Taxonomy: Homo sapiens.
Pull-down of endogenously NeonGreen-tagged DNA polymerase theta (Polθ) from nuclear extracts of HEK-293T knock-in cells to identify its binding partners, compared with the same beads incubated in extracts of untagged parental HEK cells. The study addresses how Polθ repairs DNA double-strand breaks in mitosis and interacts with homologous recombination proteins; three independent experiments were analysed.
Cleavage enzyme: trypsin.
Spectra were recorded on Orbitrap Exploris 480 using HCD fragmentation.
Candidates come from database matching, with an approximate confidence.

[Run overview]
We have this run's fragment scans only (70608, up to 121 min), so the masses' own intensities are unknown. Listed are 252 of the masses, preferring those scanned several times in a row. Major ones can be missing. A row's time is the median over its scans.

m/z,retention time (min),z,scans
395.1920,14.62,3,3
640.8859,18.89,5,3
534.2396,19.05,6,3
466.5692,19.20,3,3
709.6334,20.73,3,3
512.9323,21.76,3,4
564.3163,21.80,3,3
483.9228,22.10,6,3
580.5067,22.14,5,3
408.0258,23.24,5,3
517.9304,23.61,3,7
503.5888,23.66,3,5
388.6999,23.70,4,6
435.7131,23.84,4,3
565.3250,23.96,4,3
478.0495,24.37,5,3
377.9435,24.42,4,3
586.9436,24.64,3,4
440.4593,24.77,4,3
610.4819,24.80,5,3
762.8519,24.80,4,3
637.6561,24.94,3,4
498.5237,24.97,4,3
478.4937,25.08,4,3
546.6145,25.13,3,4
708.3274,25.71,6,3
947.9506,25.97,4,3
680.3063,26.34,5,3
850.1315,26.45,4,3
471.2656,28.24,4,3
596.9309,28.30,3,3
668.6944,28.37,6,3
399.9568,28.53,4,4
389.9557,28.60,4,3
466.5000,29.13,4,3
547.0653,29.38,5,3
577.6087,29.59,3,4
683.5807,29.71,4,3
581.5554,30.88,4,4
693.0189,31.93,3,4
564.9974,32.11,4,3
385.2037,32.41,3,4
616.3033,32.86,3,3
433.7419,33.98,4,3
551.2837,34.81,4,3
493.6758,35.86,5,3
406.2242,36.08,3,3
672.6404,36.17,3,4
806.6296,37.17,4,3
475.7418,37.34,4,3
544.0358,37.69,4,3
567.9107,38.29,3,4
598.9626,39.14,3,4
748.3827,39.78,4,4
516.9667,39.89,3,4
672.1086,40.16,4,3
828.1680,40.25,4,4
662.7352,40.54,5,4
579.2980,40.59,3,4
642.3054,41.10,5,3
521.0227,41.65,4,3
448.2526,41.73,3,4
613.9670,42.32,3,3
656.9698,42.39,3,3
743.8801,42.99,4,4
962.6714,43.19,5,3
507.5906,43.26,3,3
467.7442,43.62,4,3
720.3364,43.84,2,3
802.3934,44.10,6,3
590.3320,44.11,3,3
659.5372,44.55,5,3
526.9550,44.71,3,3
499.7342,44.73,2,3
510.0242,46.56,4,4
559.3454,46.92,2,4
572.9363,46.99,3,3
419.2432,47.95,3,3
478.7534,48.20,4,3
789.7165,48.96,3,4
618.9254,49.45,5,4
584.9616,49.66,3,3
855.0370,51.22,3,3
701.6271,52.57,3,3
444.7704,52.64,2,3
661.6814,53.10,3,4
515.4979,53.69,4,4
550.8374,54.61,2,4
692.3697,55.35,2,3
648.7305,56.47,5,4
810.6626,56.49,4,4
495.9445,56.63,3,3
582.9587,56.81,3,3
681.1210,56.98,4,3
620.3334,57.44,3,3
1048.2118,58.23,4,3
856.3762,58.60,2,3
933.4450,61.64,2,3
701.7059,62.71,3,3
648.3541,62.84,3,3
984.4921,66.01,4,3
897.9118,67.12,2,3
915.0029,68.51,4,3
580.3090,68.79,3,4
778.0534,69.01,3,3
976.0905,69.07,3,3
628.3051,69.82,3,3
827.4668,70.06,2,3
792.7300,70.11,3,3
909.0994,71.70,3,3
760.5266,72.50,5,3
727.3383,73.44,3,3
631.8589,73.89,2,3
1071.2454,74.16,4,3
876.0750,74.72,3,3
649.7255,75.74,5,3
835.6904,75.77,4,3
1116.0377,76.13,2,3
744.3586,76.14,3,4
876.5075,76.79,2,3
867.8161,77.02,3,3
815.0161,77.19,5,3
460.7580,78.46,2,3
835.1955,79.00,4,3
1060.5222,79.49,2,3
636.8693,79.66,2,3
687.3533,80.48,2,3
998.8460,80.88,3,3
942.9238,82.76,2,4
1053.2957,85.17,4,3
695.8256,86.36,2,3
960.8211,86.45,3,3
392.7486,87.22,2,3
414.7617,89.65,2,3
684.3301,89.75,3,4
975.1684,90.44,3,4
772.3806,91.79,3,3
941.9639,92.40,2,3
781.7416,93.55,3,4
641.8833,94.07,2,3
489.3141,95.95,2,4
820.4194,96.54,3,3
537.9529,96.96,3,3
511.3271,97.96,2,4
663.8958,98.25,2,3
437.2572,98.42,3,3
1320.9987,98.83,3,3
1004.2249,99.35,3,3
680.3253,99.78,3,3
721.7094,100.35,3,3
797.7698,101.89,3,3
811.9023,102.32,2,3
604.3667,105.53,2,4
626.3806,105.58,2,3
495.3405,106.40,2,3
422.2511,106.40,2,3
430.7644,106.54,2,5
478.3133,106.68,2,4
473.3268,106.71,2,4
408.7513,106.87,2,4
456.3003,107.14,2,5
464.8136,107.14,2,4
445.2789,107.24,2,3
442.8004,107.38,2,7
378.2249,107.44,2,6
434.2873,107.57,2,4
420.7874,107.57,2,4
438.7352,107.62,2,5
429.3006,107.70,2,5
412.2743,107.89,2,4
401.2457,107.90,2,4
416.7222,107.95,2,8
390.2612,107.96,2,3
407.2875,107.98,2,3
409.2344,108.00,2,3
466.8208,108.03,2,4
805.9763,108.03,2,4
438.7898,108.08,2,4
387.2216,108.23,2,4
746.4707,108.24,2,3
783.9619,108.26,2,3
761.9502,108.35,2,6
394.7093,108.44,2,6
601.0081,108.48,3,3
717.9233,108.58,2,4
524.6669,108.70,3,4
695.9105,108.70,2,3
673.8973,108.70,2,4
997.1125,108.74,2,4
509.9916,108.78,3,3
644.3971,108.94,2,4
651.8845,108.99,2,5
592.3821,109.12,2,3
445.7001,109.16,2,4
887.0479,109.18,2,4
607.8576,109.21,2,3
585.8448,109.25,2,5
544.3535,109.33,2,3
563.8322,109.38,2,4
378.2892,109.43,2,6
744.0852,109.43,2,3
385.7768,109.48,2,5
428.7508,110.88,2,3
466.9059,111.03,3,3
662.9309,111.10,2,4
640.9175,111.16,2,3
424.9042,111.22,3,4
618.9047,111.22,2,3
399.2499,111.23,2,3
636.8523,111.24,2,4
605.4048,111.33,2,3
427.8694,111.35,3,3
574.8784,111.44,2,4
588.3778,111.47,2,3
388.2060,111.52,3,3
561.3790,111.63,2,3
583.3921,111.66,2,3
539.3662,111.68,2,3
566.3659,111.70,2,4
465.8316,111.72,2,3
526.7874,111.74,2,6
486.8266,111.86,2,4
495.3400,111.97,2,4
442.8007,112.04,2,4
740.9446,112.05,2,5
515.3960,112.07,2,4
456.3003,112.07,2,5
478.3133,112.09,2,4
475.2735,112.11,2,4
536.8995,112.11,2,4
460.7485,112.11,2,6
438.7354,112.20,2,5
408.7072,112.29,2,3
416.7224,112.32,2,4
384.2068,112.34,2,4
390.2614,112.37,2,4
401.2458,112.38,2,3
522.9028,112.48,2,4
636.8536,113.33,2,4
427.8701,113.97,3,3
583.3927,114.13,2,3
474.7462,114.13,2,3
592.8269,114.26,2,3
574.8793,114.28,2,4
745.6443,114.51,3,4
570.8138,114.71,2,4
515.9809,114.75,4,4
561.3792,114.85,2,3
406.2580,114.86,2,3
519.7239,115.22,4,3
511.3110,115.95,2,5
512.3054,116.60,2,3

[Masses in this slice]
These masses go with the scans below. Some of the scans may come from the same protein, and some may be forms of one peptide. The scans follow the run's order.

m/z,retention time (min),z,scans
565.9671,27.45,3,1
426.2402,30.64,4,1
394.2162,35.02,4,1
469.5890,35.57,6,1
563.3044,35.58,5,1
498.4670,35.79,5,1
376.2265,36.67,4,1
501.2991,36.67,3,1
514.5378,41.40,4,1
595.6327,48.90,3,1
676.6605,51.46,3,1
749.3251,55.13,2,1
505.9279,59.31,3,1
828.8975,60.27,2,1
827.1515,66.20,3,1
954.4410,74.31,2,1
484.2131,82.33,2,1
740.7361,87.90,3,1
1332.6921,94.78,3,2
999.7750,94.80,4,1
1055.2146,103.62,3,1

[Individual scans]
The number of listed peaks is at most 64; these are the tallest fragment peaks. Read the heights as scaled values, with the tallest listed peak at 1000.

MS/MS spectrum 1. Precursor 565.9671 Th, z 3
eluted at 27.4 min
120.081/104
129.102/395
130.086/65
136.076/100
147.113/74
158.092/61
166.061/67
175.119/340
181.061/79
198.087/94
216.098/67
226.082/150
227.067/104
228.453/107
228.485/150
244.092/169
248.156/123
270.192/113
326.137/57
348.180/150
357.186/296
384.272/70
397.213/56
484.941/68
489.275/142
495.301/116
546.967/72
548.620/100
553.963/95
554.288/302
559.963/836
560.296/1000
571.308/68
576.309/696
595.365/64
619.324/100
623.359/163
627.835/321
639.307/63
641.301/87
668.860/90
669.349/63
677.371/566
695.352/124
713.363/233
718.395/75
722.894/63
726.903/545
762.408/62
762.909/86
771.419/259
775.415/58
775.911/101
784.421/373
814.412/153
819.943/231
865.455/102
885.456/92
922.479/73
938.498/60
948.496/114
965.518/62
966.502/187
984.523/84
ID: QDVVNRVATHSSNIR
Posterior probability: 0.99
Alternative assignments: nothing close
From: MAP7 domain-containing protein 3 (MAP7D3, Q8IWC1)
Identified fragments:
y1-NH3	158.092
y1	175.119
a2	216.098
b2-H2O	226.082
b2-NH3	227.067
b2	244.092
y2-H2O	270.192
b3-NH3	326.137
b6-NH3++	348.180
y6++	357.186
b7-H2O++	397.213
y13+++	484.941
y4	489.275
precursor-H2O+++	559.963
precursor-NH3+++	560.296
y5	576.309
y11-NH3++	619.324
y11++	627.835
b12-NH3++	639.307
y12-NH3++	668.860
y12++	677.371
b6-NH3	695.352
y6	713.363
y13-NH3++	718.395
y13++	726.903
y14-H2O++	775.415
y14-NH3++	775.911
y14++	784.421
y7	814.412
b8-NH3	865.455
y8	885.456
b9-H2O	965.518
b9-NH3	966.502
y9	984.523

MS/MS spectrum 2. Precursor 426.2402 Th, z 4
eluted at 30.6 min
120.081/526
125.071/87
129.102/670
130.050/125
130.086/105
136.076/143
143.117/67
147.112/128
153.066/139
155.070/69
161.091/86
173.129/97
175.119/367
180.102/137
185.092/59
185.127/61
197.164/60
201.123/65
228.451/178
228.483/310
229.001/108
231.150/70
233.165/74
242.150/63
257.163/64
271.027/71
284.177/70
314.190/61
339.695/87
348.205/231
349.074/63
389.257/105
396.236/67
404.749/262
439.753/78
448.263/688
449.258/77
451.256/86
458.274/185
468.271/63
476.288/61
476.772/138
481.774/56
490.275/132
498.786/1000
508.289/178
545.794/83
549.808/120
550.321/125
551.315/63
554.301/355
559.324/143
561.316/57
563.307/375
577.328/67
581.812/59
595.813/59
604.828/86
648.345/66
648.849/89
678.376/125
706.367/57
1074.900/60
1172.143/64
ID: KLFSTETSLQVHRR
Posterior probability: 0.99
Alternative assignments: nothing close
From: Zinc finger protein 574 (ZNF574, Q6ZN55)
Identified fragments:
Imm-F	120.081
internal SL-CO	173.129
y1	175.119
internal SL	201.123
internal LQ	242.150
y4++	284.177
y2-NH3	314.190
y5-NH3++	339.695
y5++	348.205
b3	389.257
y6-NH3++	396.236
y6++	404.749
y7-NH3++	439.753
y7++	448.263
y3-NH3	451.256
b4-H2O	458.274
y3	468.271
b4	476.288
y8-NH3++	490.275
y8++	498.786
y4-NH3	550.321
y9-H2O++	554.301
b5-H2O	559.324
y9++	563.307
b5	577.328
y10-H2O++	604.828
y11-H2O++	648.345
y11-H2O++ M+1	648.849
y5-NH3	678.376
b6	706.367

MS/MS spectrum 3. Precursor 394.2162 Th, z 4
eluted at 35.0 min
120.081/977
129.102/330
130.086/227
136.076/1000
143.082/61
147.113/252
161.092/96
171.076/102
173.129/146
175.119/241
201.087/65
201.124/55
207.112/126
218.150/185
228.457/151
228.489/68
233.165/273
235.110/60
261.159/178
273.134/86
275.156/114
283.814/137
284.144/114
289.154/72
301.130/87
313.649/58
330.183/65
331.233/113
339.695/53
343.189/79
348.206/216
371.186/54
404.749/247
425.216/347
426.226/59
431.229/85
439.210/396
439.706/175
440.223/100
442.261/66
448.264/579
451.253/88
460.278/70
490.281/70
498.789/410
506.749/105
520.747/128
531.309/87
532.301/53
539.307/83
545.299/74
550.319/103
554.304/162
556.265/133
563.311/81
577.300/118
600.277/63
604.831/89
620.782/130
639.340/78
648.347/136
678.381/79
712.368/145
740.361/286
Compared with scan 2, the neutral mass is about 128.10 Da lighter. Shared peaks include that scan's y1, y5++, y6++, y7++, y8++ and y9++. Moved by the same mass: that scan's b3 to 261.159 (b2 here).
ID: LFSTETSLQVHRR
Posterior probability: 0.99
Alternative assignments: nothing close
From: Zinc finger protein 574 (ZNF574, Q6ZN55)
Identified fragments:
Imm-F	120.081
y1	175.119
a2	233.165
b2	261.159
b3-H2O	330.183
y5-NH3++	339.695
y5++	348.206
y6++	404.749
b4-H2O	431.229
y7++	448.264
y3-NH3	451.253
y8-NH3++	490.281
y8++	498.789
y4-NH3	550.319
y9-H2O++	554.304
y9++	563.311
y10-H2O++	604.831
y11-H2O++	648.347
y5-NH3	678.381

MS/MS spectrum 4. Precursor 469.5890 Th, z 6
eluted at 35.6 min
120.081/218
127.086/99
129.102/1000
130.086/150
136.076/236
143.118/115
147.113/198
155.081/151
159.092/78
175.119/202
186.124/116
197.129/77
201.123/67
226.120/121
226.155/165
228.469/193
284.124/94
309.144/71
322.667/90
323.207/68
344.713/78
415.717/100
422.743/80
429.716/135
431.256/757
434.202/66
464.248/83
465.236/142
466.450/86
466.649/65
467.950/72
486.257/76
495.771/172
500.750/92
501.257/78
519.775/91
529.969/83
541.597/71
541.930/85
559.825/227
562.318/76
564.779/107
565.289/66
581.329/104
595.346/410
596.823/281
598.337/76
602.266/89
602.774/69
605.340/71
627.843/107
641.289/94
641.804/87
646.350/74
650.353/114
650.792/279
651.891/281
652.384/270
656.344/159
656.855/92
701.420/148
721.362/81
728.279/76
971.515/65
ID: LQAHEAAHAAAGPGEVLAKEPPAPRAPR
Posterior probability: 0.99
Alternative assignments: nothing close
From: Zinc finger protein 574 (ZNF574, Q6ZN55)
Identified fragments:
y1	175.119
internal AGP	226.120
internal PGE	284.124
y8-NH3++	422.743
b8++	429.716
y8++	431.256
b9++	465.236
y13+++	467.950
y9++	495.771
b10++	500.750
y15+++	529.969
y10++	559.825
y16+++	562.318
b12++	564.779
y17+++	581.329
y11++	595.346
y12++	651.891
y13++	701.420
b7	721.362

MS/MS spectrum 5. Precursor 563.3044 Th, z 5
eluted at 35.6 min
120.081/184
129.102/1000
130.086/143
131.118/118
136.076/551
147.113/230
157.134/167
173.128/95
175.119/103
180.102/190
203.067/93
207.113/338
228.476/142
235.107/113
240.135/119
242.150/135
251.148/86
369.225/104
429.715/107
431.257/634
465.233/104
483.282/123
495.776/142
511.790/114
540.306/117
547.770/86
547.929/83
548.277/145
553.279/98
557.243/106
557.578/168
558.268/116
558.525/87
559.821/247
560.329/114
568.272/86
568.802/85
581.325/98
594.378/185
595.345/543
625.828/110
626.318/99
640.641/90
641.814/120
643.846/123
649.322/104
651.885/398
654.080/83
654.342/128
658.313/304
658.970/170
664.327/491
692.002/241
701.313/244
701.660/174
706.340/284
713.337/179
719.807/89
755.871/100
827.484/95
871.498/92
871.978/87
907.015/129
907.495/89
The same neutral mass as scan 4, at another charge and at about the same time. Recurring here: scan 4's b9++, y1, y8++, y9++, y10++, y11++, y12++ and y17+++.
ID: LQAHEAAHAAAGPGEVLAKEPPAPRAPR
Posterior probability: 0.90
Alternative assignments: nothing close
From: Zinc finger protein 574 (ZNF574, Q6ZN55)
Identified fragments:
y1	175.119
b2	242.150
b8++	429.715
y8++	431.257
b9++	465.233
y9++	495.776
y10++	559.821
y17+++	581.325
y11++	595.345
b14++	641.814
y12++	651.885
b15++	706.340
b16++	755.871
y17++	871.498
y18++	907.015

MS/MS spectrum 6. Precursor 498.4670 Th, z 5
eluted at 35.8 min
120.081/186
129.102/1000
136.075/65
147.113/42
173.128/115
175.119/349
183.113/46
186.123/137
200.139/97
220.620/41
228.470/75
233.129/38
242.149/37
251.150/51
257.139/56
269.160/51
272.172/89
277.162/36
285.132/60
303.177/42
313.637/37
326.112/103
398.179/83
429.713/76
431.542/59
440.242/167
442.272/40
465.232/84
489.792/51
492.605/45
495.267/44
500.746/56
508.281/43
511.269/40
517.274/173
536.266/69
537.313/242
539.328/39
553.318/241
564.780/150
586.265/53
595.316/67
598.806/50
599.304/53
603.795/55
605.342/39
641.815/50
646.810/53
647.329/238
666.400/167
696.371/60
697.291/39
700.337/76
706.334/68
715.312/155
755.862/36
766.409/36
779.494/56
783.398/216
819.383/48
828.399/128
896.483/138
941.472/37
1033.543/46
Against scan 5, the neutral mass is about 324.19 Da lighter. The peaks in common include that scan's b2, b8++, b9++, b14++, b15++, b16++ and y1. Moved by the same mass, divided by the ion's charge: scan 5's y8++ to 269.160 (y5++ here), y12++ to 489.792 (y9++ here).
ID: LQAHEAAHAAAGPGEVLAKEPPAPR
Posterior probability: 0.99
Alternative assignments: nothing close
From: Zinc finger protein 574 (ZNF574, Q6ZN55)
Identified fragments:
y1	175.119
b2	242.149
y5++	269.160
y2	272.172
b8++	429.713
b9++	465.232
y9++	489.792
b10++	500.746
b11++	536.266
y5	537.313
y10++	539.328
b12++	564.780
b14++	641.815
b15++	706.334
b16++	755.862
Another precursor seems to contribute: HFSQGSALILHQR (3+), giving b2 285.132, y2 303.177, y4 553.318, y5 666.400, b7 715.312, b8 828.399

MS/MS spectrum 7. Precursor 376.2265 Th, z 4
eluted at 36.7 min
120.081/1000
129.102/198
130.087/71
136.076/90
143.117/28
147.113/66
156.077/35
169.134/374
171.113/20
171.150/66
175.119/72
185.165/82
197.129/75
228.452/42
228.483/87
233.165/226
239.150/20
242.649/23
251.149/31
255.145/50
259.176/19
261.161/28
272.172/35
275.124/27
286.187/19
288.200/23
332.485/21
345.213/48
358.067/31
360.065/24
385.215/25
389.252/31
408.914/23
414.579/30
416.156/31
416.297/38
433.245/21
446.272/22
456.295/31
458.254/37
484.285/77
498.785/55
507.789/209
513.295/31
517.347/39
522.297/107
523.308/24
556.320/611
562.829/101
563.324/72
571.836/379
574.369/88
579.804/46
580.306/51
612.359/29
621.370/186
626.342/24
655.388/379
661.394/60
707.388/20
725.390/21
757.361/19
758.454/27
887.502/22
ID: FIVVREPSGTLRK
Posterior probability: 0.99
Alternative assignments: nothing close
From: Small ribosomal subunit protein mS22 (MRPS22, P82650)
Identified fragments:
Imm-F	120.081
y1-H2O	129.102
y1-NH3	130.087
y1	147.113
a2	233.165
y4++	259.176
b2	261.161
y2-NH3	286.187
y11+++	414.579
y3	416.297
internal VVRE	484.285
y9-H2O++	513.295
y4	517.347
y9++	522.297
y10-H2O++	562.829
y10-NH3++	563.324
y10++	571.836
y5	574.369
y11-H2O++	612.359
y11++	621.370
y6	661.394
y7	758.454
y8	887.502

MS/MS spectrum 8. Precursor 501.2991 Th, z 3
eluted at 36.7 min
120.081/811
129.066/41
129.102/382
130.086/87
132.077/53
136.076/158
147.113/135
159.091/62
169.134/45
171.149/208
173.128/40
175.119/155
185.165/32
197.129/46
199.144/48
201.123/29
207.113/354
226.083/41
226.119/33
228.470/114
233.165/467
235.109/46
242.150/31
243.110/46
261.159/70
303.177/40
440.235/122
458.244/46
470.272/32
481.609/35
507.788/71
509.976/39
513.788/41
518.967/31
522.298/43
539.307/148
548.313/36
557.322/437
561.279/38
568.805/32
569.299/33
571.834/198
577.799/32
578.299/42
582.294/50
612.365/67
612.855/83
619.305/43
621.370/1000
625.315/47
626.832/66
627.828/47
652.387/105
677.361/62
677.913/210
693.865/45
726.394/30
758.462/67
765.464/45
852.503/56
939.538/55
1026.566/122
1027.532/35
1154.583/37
Same neutral mass as scan 7, at another charge and at about the same time. Shared peaks include scan 7's b2, y1, y7, y9++, y10++ and y11++.
ID: FIVVREPSGTLRK
Posterior probability: 0.99
Alternative assignments: nothing close
From: Small ribosomal subunit protein mS22 (MRPS22, P82650)
Identified fragments:
Imm-F	120.081
y1-H2O	129.102
y1-NH3	130.086
y1	147.113
internal VV-CO	171.149
internal VV	199.144
a2	233.165
b2	261.159
y9-NH3++	513.788
y9++	522.298
y10++	571.834
y11-H2O++	612.365
y11-NH3++	612.855
y11++	621.370
y12++	677.913
y7	758.462
y9-NH3	1026.566
Another precursor seems to contribute: SFNQSSSLIVHQR (3+), giving y1 175.119, b2 235.109, y2 303.177, y3 440.235, y4 539.307, y5 652.387, y7 852.503, y8 939.538

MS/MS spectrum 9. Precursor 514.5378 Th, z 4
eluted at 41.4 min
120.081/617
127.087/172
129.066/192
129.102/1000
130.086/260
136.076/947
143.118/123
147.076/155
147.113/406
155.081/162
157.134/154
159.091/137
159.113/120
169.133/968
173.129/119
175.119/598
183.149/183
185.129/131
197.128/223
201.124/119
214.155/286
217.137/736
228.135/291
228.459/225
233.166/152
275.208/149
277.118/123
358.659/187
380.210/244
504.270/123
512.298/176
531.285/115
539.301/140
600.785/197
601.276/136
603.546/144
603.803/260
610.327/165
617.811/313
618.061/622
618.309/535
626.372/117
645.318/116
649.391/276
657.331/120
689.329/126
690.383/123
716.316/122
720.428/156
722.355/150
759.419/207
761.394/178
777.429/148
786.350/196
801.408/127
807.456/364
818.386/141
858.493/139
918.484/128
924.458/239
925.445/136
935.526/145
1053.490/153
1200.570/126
ID: IMPIQHTLSVQSASSTVKK
Posterior probability: 0.90
Alternative assignments: nothing close
From: MAP7 domain-containing protein 3 (MAP7D3, Q8IWC1)
Identified fragments:
y1-H2O	129.102
y1-NH3	130.086
y1	147.113
y4+++	159.113
y6+++	217.137
y2	275.208
y6	649.391
y7	720.428
y8	807.456
y9-NH3	918.484
y9	935.526

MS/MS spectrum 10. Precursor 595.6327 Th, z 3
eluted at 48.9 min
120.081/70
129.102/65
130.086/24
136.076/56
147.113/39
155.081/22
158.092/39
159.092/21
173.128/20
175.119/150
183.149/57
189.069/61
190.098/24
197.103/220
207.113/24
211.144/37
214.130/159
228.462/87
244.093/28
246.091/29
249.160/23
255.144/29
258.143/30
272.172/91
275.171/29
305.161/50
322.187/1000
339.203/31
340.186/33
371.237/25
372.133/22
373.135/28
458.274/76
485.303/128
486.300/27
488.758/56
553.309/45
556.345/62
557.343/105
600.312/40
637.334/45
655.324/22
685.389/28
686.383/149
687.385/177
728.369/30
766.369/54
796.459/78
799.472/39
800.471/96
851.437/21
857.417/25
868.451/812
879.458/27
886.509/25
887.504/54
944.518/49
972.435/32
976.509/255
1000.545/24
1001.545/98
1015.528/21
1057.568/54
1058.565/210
ID: KGWLDQEDQEAPLQK
Posterior probability: 0.90
Alternative assignments: nothing close
From: MAP7 domain-containing protein 3 (MAP7D3, Q8IWC1)
Identified fragments:
y1-H2O	129.102
y1-NH3	130.086
y1	147.113
Imm-W	159.092
y2-NH3	258.143
y2	275.171
y4	485.303
y5	556.345
b5	600.312
y6	685.389
b6	728.369
b7	857.417
b8	972.435
Another precursor seems to contribute: MGGGSIEVSVPR (2+), giving y1 175.119, b2 189.069, b3 246.091, y2 272.172, y4 458.274, y5 557.343, y6 686.383, y7 799.472, y10 1000.545, y11 1057.568

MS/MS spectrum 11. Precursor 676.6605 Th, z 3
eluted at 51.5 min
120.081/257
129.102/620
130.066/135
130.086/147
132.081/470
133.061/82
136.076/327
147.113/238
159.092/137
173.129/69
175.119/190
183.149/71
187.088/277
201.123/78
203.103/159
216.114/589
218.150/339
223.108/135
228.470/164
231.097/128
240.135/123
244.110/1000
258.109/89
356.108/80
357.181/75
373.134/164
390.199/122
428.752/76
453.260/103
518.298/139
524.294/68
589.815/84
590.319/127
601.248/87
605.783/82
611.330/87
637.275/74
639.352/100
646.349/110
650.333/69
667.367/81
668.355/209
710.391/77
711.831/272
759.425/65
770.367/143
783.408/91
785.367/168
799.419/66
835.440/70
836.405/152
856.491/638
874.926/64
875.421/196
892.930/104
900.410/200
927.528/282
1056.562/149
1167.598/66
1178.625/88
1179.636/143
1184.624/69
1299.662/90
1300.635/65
ID: GWLDQEDQEAPLQKGDAK
Posterior probability: 0.99
Alternative assignments: nothing close
From: MAP7 domain-containing protein 3 (MAP7D3, Q8IWC1)
Identified fragments:
y1-H2O	129.102
y1-NH3	130.086
y1	147.113
Imm-W	159.092
y4-NH3++	187.088
y2-NH3	201.123
a2	216.114
y2	218.150
b2	244.110
internal QE	258.109
internal DQE	373.134
y4	390.199
y8++	428.752
y5	518.298
internal PLQKGD	639.352
y6	646.349
y12++	650.333
y7	759.425
y14-NH3++	770.367
y15++	836.405
y8	856.491
y16++	892.930
y9	927.528
y10	1056.562
y11-NH3	1167.598
y11	1184.624
y12	1299.662

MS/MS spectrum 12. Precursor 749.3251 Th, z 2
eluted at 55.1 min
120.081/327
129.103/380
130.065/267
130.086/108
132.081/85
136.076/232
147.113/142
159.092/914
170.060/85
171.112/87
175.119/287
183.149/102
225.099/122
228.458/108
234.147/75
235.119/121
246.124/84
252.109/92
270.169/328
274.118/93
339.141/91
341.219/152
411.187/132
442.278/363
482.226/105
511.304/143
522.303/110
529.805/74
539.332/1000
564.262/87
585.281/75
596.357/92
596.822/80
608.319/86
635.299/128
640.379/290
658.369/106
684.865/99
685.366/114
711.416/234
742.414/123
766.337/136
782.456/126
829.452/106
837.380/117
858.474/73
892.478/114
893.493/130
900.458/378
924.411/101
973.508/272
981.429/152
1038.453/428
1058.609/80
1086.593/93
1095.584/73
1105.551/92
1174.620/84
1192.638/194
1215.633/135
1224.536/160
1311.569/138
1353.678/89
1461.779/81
ID: WSWGGSAMANSESK
Posterior probability: 0.99
Alternative assignments: nothing close
From: MAP7 domain-containing protein 3 (MAP7D3, Q8IWC1)
Identified fragments:
y1-H2O	129.103
y1-NH3	130.086
y1	147.113
Imm-W	159.092
y2	234.147
a2	246.124
b2	274.118
y5	564.262
y6	635.299
y7	766.337
y8	837.380
y9	924.411
y10	981.429
y11	1038.453
y12	1224.536
y13	1311.569

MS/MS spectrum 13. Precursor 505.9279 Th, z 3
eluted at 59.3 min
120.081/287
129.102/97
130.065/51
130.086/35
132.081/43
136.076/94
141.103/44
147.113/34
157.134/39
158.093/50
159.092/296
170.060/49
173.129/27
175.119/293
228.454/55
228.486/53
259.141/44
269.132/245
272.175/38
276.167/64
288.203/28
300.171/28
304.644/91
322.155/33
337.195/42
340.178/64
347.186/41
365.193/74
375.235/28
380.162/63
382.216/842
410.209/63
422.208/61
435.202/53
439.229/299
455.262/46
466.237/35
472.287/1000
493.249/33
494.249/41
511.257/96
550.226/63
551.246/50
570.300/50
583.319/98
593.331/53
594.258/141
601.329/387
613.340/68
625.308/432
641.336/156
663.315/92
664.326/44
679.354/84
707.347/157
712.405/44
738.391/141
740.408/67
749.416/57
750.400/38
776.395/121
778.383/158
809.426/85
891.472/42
ID: NLHGDGIALWYTR
Posterior probability: 0.99
Alternative assignments: nothing close
From: Vesicular integral-membrane protein VIP36 (LMAN2, Q12907)
Identified fragments:
Imm-Y	136.076
y1-NH3	158.093
Imm-W	159.092
y1	175.119
y2-NH3	259.141
y2	276.167
y4-NH3++	304.644
a3	337.195
b3-H2O	347.186
b3	365.193
y3	439.229
b6	594.258
y4	625.308
a7	679.354
b7	707.347
y5	738.391
b8	778.383
y6	809.426
b9	891.472
Another precursor seems to contribute: ARDINAVLIDMER (3+), giving y3 435.202, y4 550.226, b5 570.300, b6 641.336, y5 663.315, b7 740.408, y6 776.395

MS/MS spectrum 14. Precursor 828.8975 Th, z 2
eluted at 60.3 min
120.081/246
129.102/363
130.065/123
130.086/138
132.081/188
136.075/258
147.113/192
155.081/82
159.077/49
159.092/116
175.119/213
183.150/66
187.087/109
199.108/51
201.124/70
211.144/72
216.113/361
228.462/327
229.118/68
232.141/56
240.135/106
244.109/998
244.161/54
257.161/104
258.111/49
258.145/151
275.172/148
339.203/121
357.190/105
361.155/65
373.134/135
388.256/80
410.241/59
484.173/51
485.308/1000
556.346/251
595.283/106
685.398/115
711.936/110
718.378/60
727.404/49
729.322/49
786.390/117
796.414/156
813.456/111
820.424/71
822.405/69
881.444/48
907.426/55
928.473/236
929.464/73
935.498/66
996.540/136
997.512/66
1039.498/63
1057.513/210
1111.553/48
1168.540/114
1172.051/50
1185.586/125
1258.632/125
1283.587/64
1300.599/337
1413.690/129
Relative to scan 10, this peptide measures about 128.10 Da lighter. The peaks in common include that scan's y1, y2, y4, y5 and y6. Moved by the same mass: that scan's b7 to 729.322 (b6 here).
ID: GWLDQEDQEAPLQK
Posterior probability: 0.99
Alternative assignments: nothing close
From: MAP7 domain-containing protein 3 (MAP7D3, Q8IWC1)
Identified fragments:
y1-H2O	129.102
y1-NH3	130.086
y1	147.113
Imm-W	159.092
internal PL-CO	183.150
internal LD-CO	201.124
internal PL	211.144
a2	216.113
internal LD	229.118
b2	244.109
y2-H2O	257.161
internal QE	258.111
y2-NH3	258.145
y2	275.172
internal PLQ	339.203
b3	357.190
internal DQE	373.134
y3	388.256
internal APLQ	410.241
y4	485.308
y5	556.346
y6	685.398
b6	729.322
y7-NH3	796.414
y7	813.456
y8	928.473
y9-H2O	1039.498
y9	1057.513
y10-NH3	1168.540
y10	1185.586
y11-NH3	1283.587
y11	1300.599
y12	1413.690

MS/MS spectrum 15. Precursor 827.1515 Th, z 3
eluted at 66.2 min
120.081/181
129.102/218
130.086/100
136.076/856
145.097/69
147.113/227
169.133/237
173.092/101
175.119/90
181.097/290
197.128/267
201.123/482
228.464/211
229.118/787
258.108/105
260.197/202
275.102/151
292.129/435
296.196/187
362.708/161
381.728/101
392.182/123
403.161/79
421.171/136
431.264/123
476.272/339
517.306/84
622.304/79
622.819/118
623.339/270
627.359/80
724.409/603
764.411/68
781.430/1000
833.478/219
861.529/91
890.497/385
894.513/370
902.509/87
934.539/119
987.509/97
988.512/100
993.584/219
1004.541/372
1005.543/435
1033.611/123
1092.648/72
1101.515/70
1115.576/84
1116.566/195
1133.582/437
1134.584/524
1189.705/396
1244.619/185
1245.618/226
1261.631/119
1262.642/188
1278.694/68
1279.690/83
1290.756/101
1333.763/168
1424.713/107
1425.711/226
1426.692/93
ID: ATPTKAPAPVVLGSPVVLGPPVGQAR
Posterior probability: 0.90
Alternative assignments: nothing close
From: Zinc finger protein 574 (ZNF574, Q6ZN55)
Identified fragments:
a2	145.097
b2	173.092
y1	175.119
internal PVV	296.196
y7++	362.708
b11++	517.306
y6	627.359
y7	724.409
y8-NH3	764.411
y8	781.430
y9	894.513
b10	934.539
y10	993.584
b11	1033.611
y11	1092.648
y12	1189.705
b14	1290.756
y14	1333.763

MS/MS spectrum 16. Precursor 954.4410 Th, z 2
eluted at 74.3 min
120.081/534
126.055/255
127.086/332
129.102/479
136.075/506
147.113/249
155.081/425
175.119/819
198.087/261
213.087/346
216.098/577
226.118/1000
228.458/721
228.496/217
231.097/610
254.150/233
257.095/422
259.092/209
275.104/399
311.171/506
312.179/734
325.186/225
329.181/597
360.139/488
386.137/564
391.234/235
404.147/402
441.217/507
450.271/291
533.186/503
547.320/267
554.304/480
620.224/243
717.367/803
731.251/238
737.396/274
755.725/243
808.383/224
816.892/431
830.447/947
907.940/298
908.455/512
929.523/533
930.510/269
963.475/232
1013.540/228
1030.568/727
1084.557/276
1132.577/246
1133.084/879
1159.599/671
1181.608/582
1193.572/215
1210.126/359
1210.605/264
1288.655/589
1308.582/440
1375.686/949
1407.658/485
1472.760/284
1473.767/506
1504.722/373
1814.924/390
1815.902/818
ID: (ac)-MTEESEETVLYIEHR
Posterior probability: 0.99
Alternative assignments: nothing close
From: Zinc finger protein 574 (ZNF574, Q6ZN55)
Identified fragments:
Imm-Y	136.075
y1	175.119
internal TE-H2O	213.087
internal TE	231.097
b2-H2O	257.095
internal EE	259.092
b2	275.104
y2	312.179
internal TEE	360.139
b3-H2O	386.137
b3	404.147
y3	441.217
b4	533.186
y4	554.304
b5	620.224
y5	717.367
b6-H2O	731.251
y13-H2O++	808.383
y6	830.447
y7	929.523
y8-NH3	1013.540
y8	1030.568
y9	1159.599
y10	1288.655
y11	1375.686
y12	1504.722

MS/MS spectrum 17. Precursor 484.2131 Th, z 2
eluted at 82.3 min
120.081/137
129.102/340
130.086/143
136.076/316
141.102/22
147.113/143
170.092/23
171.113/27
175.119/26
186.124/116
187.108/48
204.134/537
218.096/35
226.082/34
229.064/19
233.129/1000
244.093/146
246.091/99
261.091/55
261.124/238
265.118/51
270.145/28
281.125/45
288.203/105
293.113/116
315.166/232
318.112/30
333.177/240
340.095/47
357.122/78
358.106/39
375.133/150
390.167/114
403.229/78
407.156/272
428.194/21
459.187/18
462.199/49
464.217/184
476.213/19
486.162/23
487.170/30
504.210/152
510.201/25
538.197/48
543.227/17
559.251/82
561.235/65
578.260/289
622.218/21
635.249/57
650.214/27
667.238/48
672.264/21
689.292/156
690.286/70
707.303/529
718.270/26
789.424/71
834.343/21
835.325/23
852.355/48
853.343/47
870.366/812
ID: DQYEMPGK
Posterior probability: 0.95
Alternative assignments: nothing close
From: Titin (TTN, Q8WZ42)
Identified fragments:
y1-H2O	129.102
y1-NH3	130.086
Imm-Y	136.076
y1	147.113
y2-H2O	186.124
y2-NH3	187.108
y2	204.134
b2-H2O	226.082
b2	244.093
b3	407.156
b5-NH3	650.214
b5	667.238
y6-NH3	707.303

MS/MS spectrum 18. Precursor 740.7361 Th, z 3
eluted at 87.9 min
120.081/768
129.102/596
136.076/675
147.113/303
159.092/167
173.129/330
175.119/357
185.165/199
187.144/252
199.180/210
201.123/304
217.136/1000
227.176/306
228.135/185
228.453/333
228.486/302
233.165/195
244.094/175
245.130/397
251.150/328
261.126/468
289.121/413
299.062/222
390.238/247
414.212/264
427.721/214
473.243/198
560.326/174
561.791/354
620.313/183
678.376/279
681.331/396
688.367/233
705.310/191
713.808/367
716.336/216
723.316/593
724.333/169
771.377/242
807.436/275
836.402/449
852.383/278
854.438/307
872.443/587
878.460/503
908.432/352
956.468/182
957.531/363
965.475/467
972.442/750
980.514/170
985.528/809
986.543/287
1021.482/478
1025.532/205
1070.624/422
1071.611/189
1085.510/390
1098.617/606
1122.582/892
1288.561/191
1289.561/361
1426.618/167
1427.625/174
ID: SLSRTPETLLPFAEAEAFLK
Posterior probability: 0.90
Alternative assignments: nothing close
From: MAP7 domain-containing protein 1 (MAP7D1, Q3KQU3)
Identified fragments:
Imm-F	120.081
y1-H2O	129.102
y1	147.113
a2	173.129
b2	201.123
y3-NH3	390.238
b8-H2O++	427.721
y10++	561.791
y6	678.376
y7	807.436
b8-H2O	854.438
b8	872.443
y8	878.460
a9	957.531
b9	985.528
y9	1025.532
a10	1070.624
b10	1098.617
y10	1122.582

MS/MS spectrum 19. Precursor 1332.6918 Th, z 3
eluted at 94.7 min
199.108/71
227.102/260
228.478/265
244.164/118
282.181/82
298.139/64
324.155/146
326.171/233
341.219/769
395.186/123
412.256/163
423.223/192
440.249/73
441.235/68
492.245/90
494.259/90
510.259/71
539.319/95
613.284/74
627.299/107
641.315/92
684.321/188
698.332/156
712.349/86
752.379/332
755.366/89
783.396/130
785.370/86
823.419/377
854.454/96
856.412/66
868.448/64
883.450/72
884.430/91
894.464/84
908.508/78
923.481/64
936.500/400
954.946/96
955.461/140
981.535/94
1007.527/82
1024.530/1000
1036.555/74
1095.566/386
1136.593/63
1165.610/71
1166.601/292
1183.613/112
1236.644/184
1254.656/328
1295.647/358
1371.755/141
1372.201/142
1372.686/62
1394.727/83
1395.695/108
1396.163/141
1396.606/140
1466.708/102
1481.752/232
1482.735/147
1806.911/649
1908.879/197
ID: VSIVASPEASLEAPPEVSLEALPEVSVEAAPEGSLEAPPK
Posterior probability: 0.90
Alternative assignments: nothing close
From: MAP7 domain-containing protein 3 (MAP7D3, Q8IWC1)
Identified fragments:
internal PE-CO	199.108
internal PE	227.102
y2	244.164
b3-H2O	282.181
internal PEA	298.139
internal PPE	324.155
internal PEV	326.171
y3	341.219
y4	412.256
internal PPEV	423.223
internal PPEVS	510.259
b6-H2O	539.319
internal PEGSLE	613.284
internal PEASLE	627.299
internal PEVSVE	641.315
b9	854.454
b10-H2O	923.481
y10	1024.530
b11-H2O	1036.555
y11	1095.566
b12-H2O	1165.610
y12	1166.601
b12	1183.613
b13-H2O	1236.644
b13	1254.656
y13	1295.647
y14	1394.727
y15	1481.752
y18	1806.911

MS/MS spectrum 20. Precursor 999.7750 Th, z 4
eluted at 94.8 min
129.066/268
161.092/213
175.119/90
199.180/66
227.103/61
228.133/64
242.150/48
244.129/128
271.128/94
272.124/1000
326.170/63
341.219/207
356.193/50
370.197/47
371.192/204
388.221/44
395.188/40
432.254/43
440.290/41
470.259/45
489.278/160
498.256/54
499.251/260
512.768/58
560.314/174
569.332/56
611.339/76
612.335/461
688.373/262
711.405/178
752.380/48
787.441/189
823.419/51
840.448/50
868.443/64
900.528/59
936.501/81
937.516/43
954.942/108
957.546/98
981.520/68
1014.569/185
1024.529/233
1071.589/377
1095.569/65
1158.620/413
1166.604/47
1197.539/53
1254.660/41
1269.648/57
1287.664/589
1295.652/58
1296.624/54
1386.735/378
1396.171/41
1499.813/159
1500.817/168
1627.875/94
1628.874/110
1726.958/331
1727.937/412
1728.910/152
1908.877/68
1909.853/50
Same neutral mass as scan 19, in a different charge state and at about the same time. Shared peaks include scan 19's b13, y3, y10, y11, y12 and y13.
ID: VSIVASPEASLEAPPEVSLEALPEVSVEAAPEGSLEAPPK
Posterior probability: 0.60
Alternative assignments: nothing close
From: MAP7 domain-containing protein 3 (MAP7D3, Q8IWC1), if the peptide is right
Identified fragments:
y3	341.219
y10++	512.768
y10	1024.529
y11	1095.569
y12	1166.604
b13	1254.660
y13	1295.652

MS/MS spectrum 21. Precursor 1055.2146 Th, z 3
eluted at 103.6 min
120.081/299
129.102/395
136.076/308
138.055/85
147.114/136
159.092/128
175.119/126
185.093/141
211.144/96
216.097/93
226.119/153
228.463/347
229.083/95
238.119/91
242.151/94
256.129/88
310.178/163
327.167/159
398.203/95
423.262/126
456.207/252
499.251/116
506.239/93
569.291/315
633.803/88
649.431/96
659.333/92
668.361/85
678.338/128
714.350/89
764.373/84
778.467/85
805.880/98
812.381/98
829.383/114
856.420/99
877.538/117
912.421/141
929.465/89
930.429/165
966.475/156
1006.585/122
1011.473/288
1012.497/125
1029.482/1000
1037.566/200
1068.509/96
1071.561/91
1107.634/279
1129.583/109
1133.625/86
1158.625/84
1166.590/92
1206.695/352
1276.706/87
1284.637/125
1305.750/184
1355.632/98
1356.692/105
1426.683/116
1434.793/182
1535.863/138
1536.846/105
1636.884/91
ID: KAEEGGEGATVPSAAATTTEVVTEVELLLYK
Posterior probability: 0.99
Alternative assignments: nothing close
From: Zinc finger protein 574 (ZNF574, Q6ZN55)
Identified fragments:
y1-H2O	129.102
Imm-Y	136.076
y1	147.114
internal PS	185.093
internal PSA-H2O	238.119
internal PSA	256.129
y2	310.178
internal PSAA	327.167
internal PSAAA	398.203
y3	423.262
internal PSAAAT	499.251
b11-H2O++	506.239
b14-H2O++	633.803
y5	649.431
b15++	678.338
b17++	764.373
y6	778.467
b18-H2O++	805.880
b9	829.383
b19-H2O++	856.420
y7	877.538
b10-H2O	912.421
b10	930.429
y8	1006.585
b11-H2O	1011.473
b11	1029.482
y9	1107.634
y10	1206.695
y11	1305.750
b15	1355.632
b16	1426.683
y12	1434.793
y13	1535.863
y14	1636.884

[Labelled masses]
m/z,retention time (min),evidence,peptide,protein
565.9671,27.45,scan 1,QDVVNRVATHSSNIR,MAP7D3
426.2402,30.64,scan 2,KLFSTETSLQVHRR,ZNF574
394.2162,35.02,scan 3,LFSTETSLQVHRR,ZNF574
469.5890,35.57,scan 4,LQAHEAAHAAAGPGEVLAKEPPAPRAPR,ZNF574
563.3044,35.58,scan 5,LQAHEAAHAAAGPGEVLAKEPPAPRAPR,ZNF574
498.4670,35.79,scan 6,LQAHEAAHAAAGPGEVLAKEPPAPR,ZNF574
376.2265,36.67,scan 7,FIVVREPSGTLRK,MRPS22
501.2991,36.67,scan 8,FIVVREPSGTLRK,MRPS22
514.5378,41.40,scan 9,IMPIQHTLSVQSASSTVKK,MAP7D3
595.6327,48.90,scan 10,KGWLDQEDQEAPLQK,MAP7D3
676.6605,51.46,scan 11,GWLDQEDQEAPLQKGDAK,MAP7D3
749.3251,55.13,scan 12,WSWGGSAMANSESK,MAP7D3
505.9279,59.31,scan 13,NLHGDGIALWYTR,LMAN2
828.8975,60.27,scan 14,GWLDQEDQEAPLQK,MAP7D3
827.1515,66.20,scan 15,ATPTKAPAPVVLGSPVVLGPPVGQAR,ZNF574
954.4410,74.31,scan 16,(ac)-MTEESEETVLYIEHR,ZNF574
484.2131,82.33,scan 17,DQYEMPGK,TTN
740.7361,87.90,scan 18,SLSRTPETLLPFAEAEAFLK,MAP7D1
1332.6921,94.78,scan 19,VSIVASPEASLEAPPEVSLEALPEVSVEAAPEGSLEAPPK,MAP7D3
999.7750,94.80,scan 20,VSIVASPEASLEAPPEVSLEALPEVSVEAAPEGSLEAPPK (uncertain),"MAP7D3, if the peptide is right"
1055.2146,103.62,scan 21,KAEEGGEGATVPSAAATTTEVVTEVELLLYK,ZNF574

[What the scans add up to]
- Scans 1, 9, 10, 11, 12, 14 and 19: 7 peptides of MAP7 domain-containing protein 3 (MAP7D3, Q8IWC1). These scans cover residues 37-51, 164-177, 380-419, 542-560 and 665-683 of its 876 residues. Scan 20 may belong here too.
- Scans 2, 3, 4, 5, 6, 15, 16 and 21: 7 peptides of Zinc finger protein 574 (ZNF574, Q6ZN55). These scans cover residues 1-15, 151-176, 185-215, 682-709 and 745-758 of its 896 residues.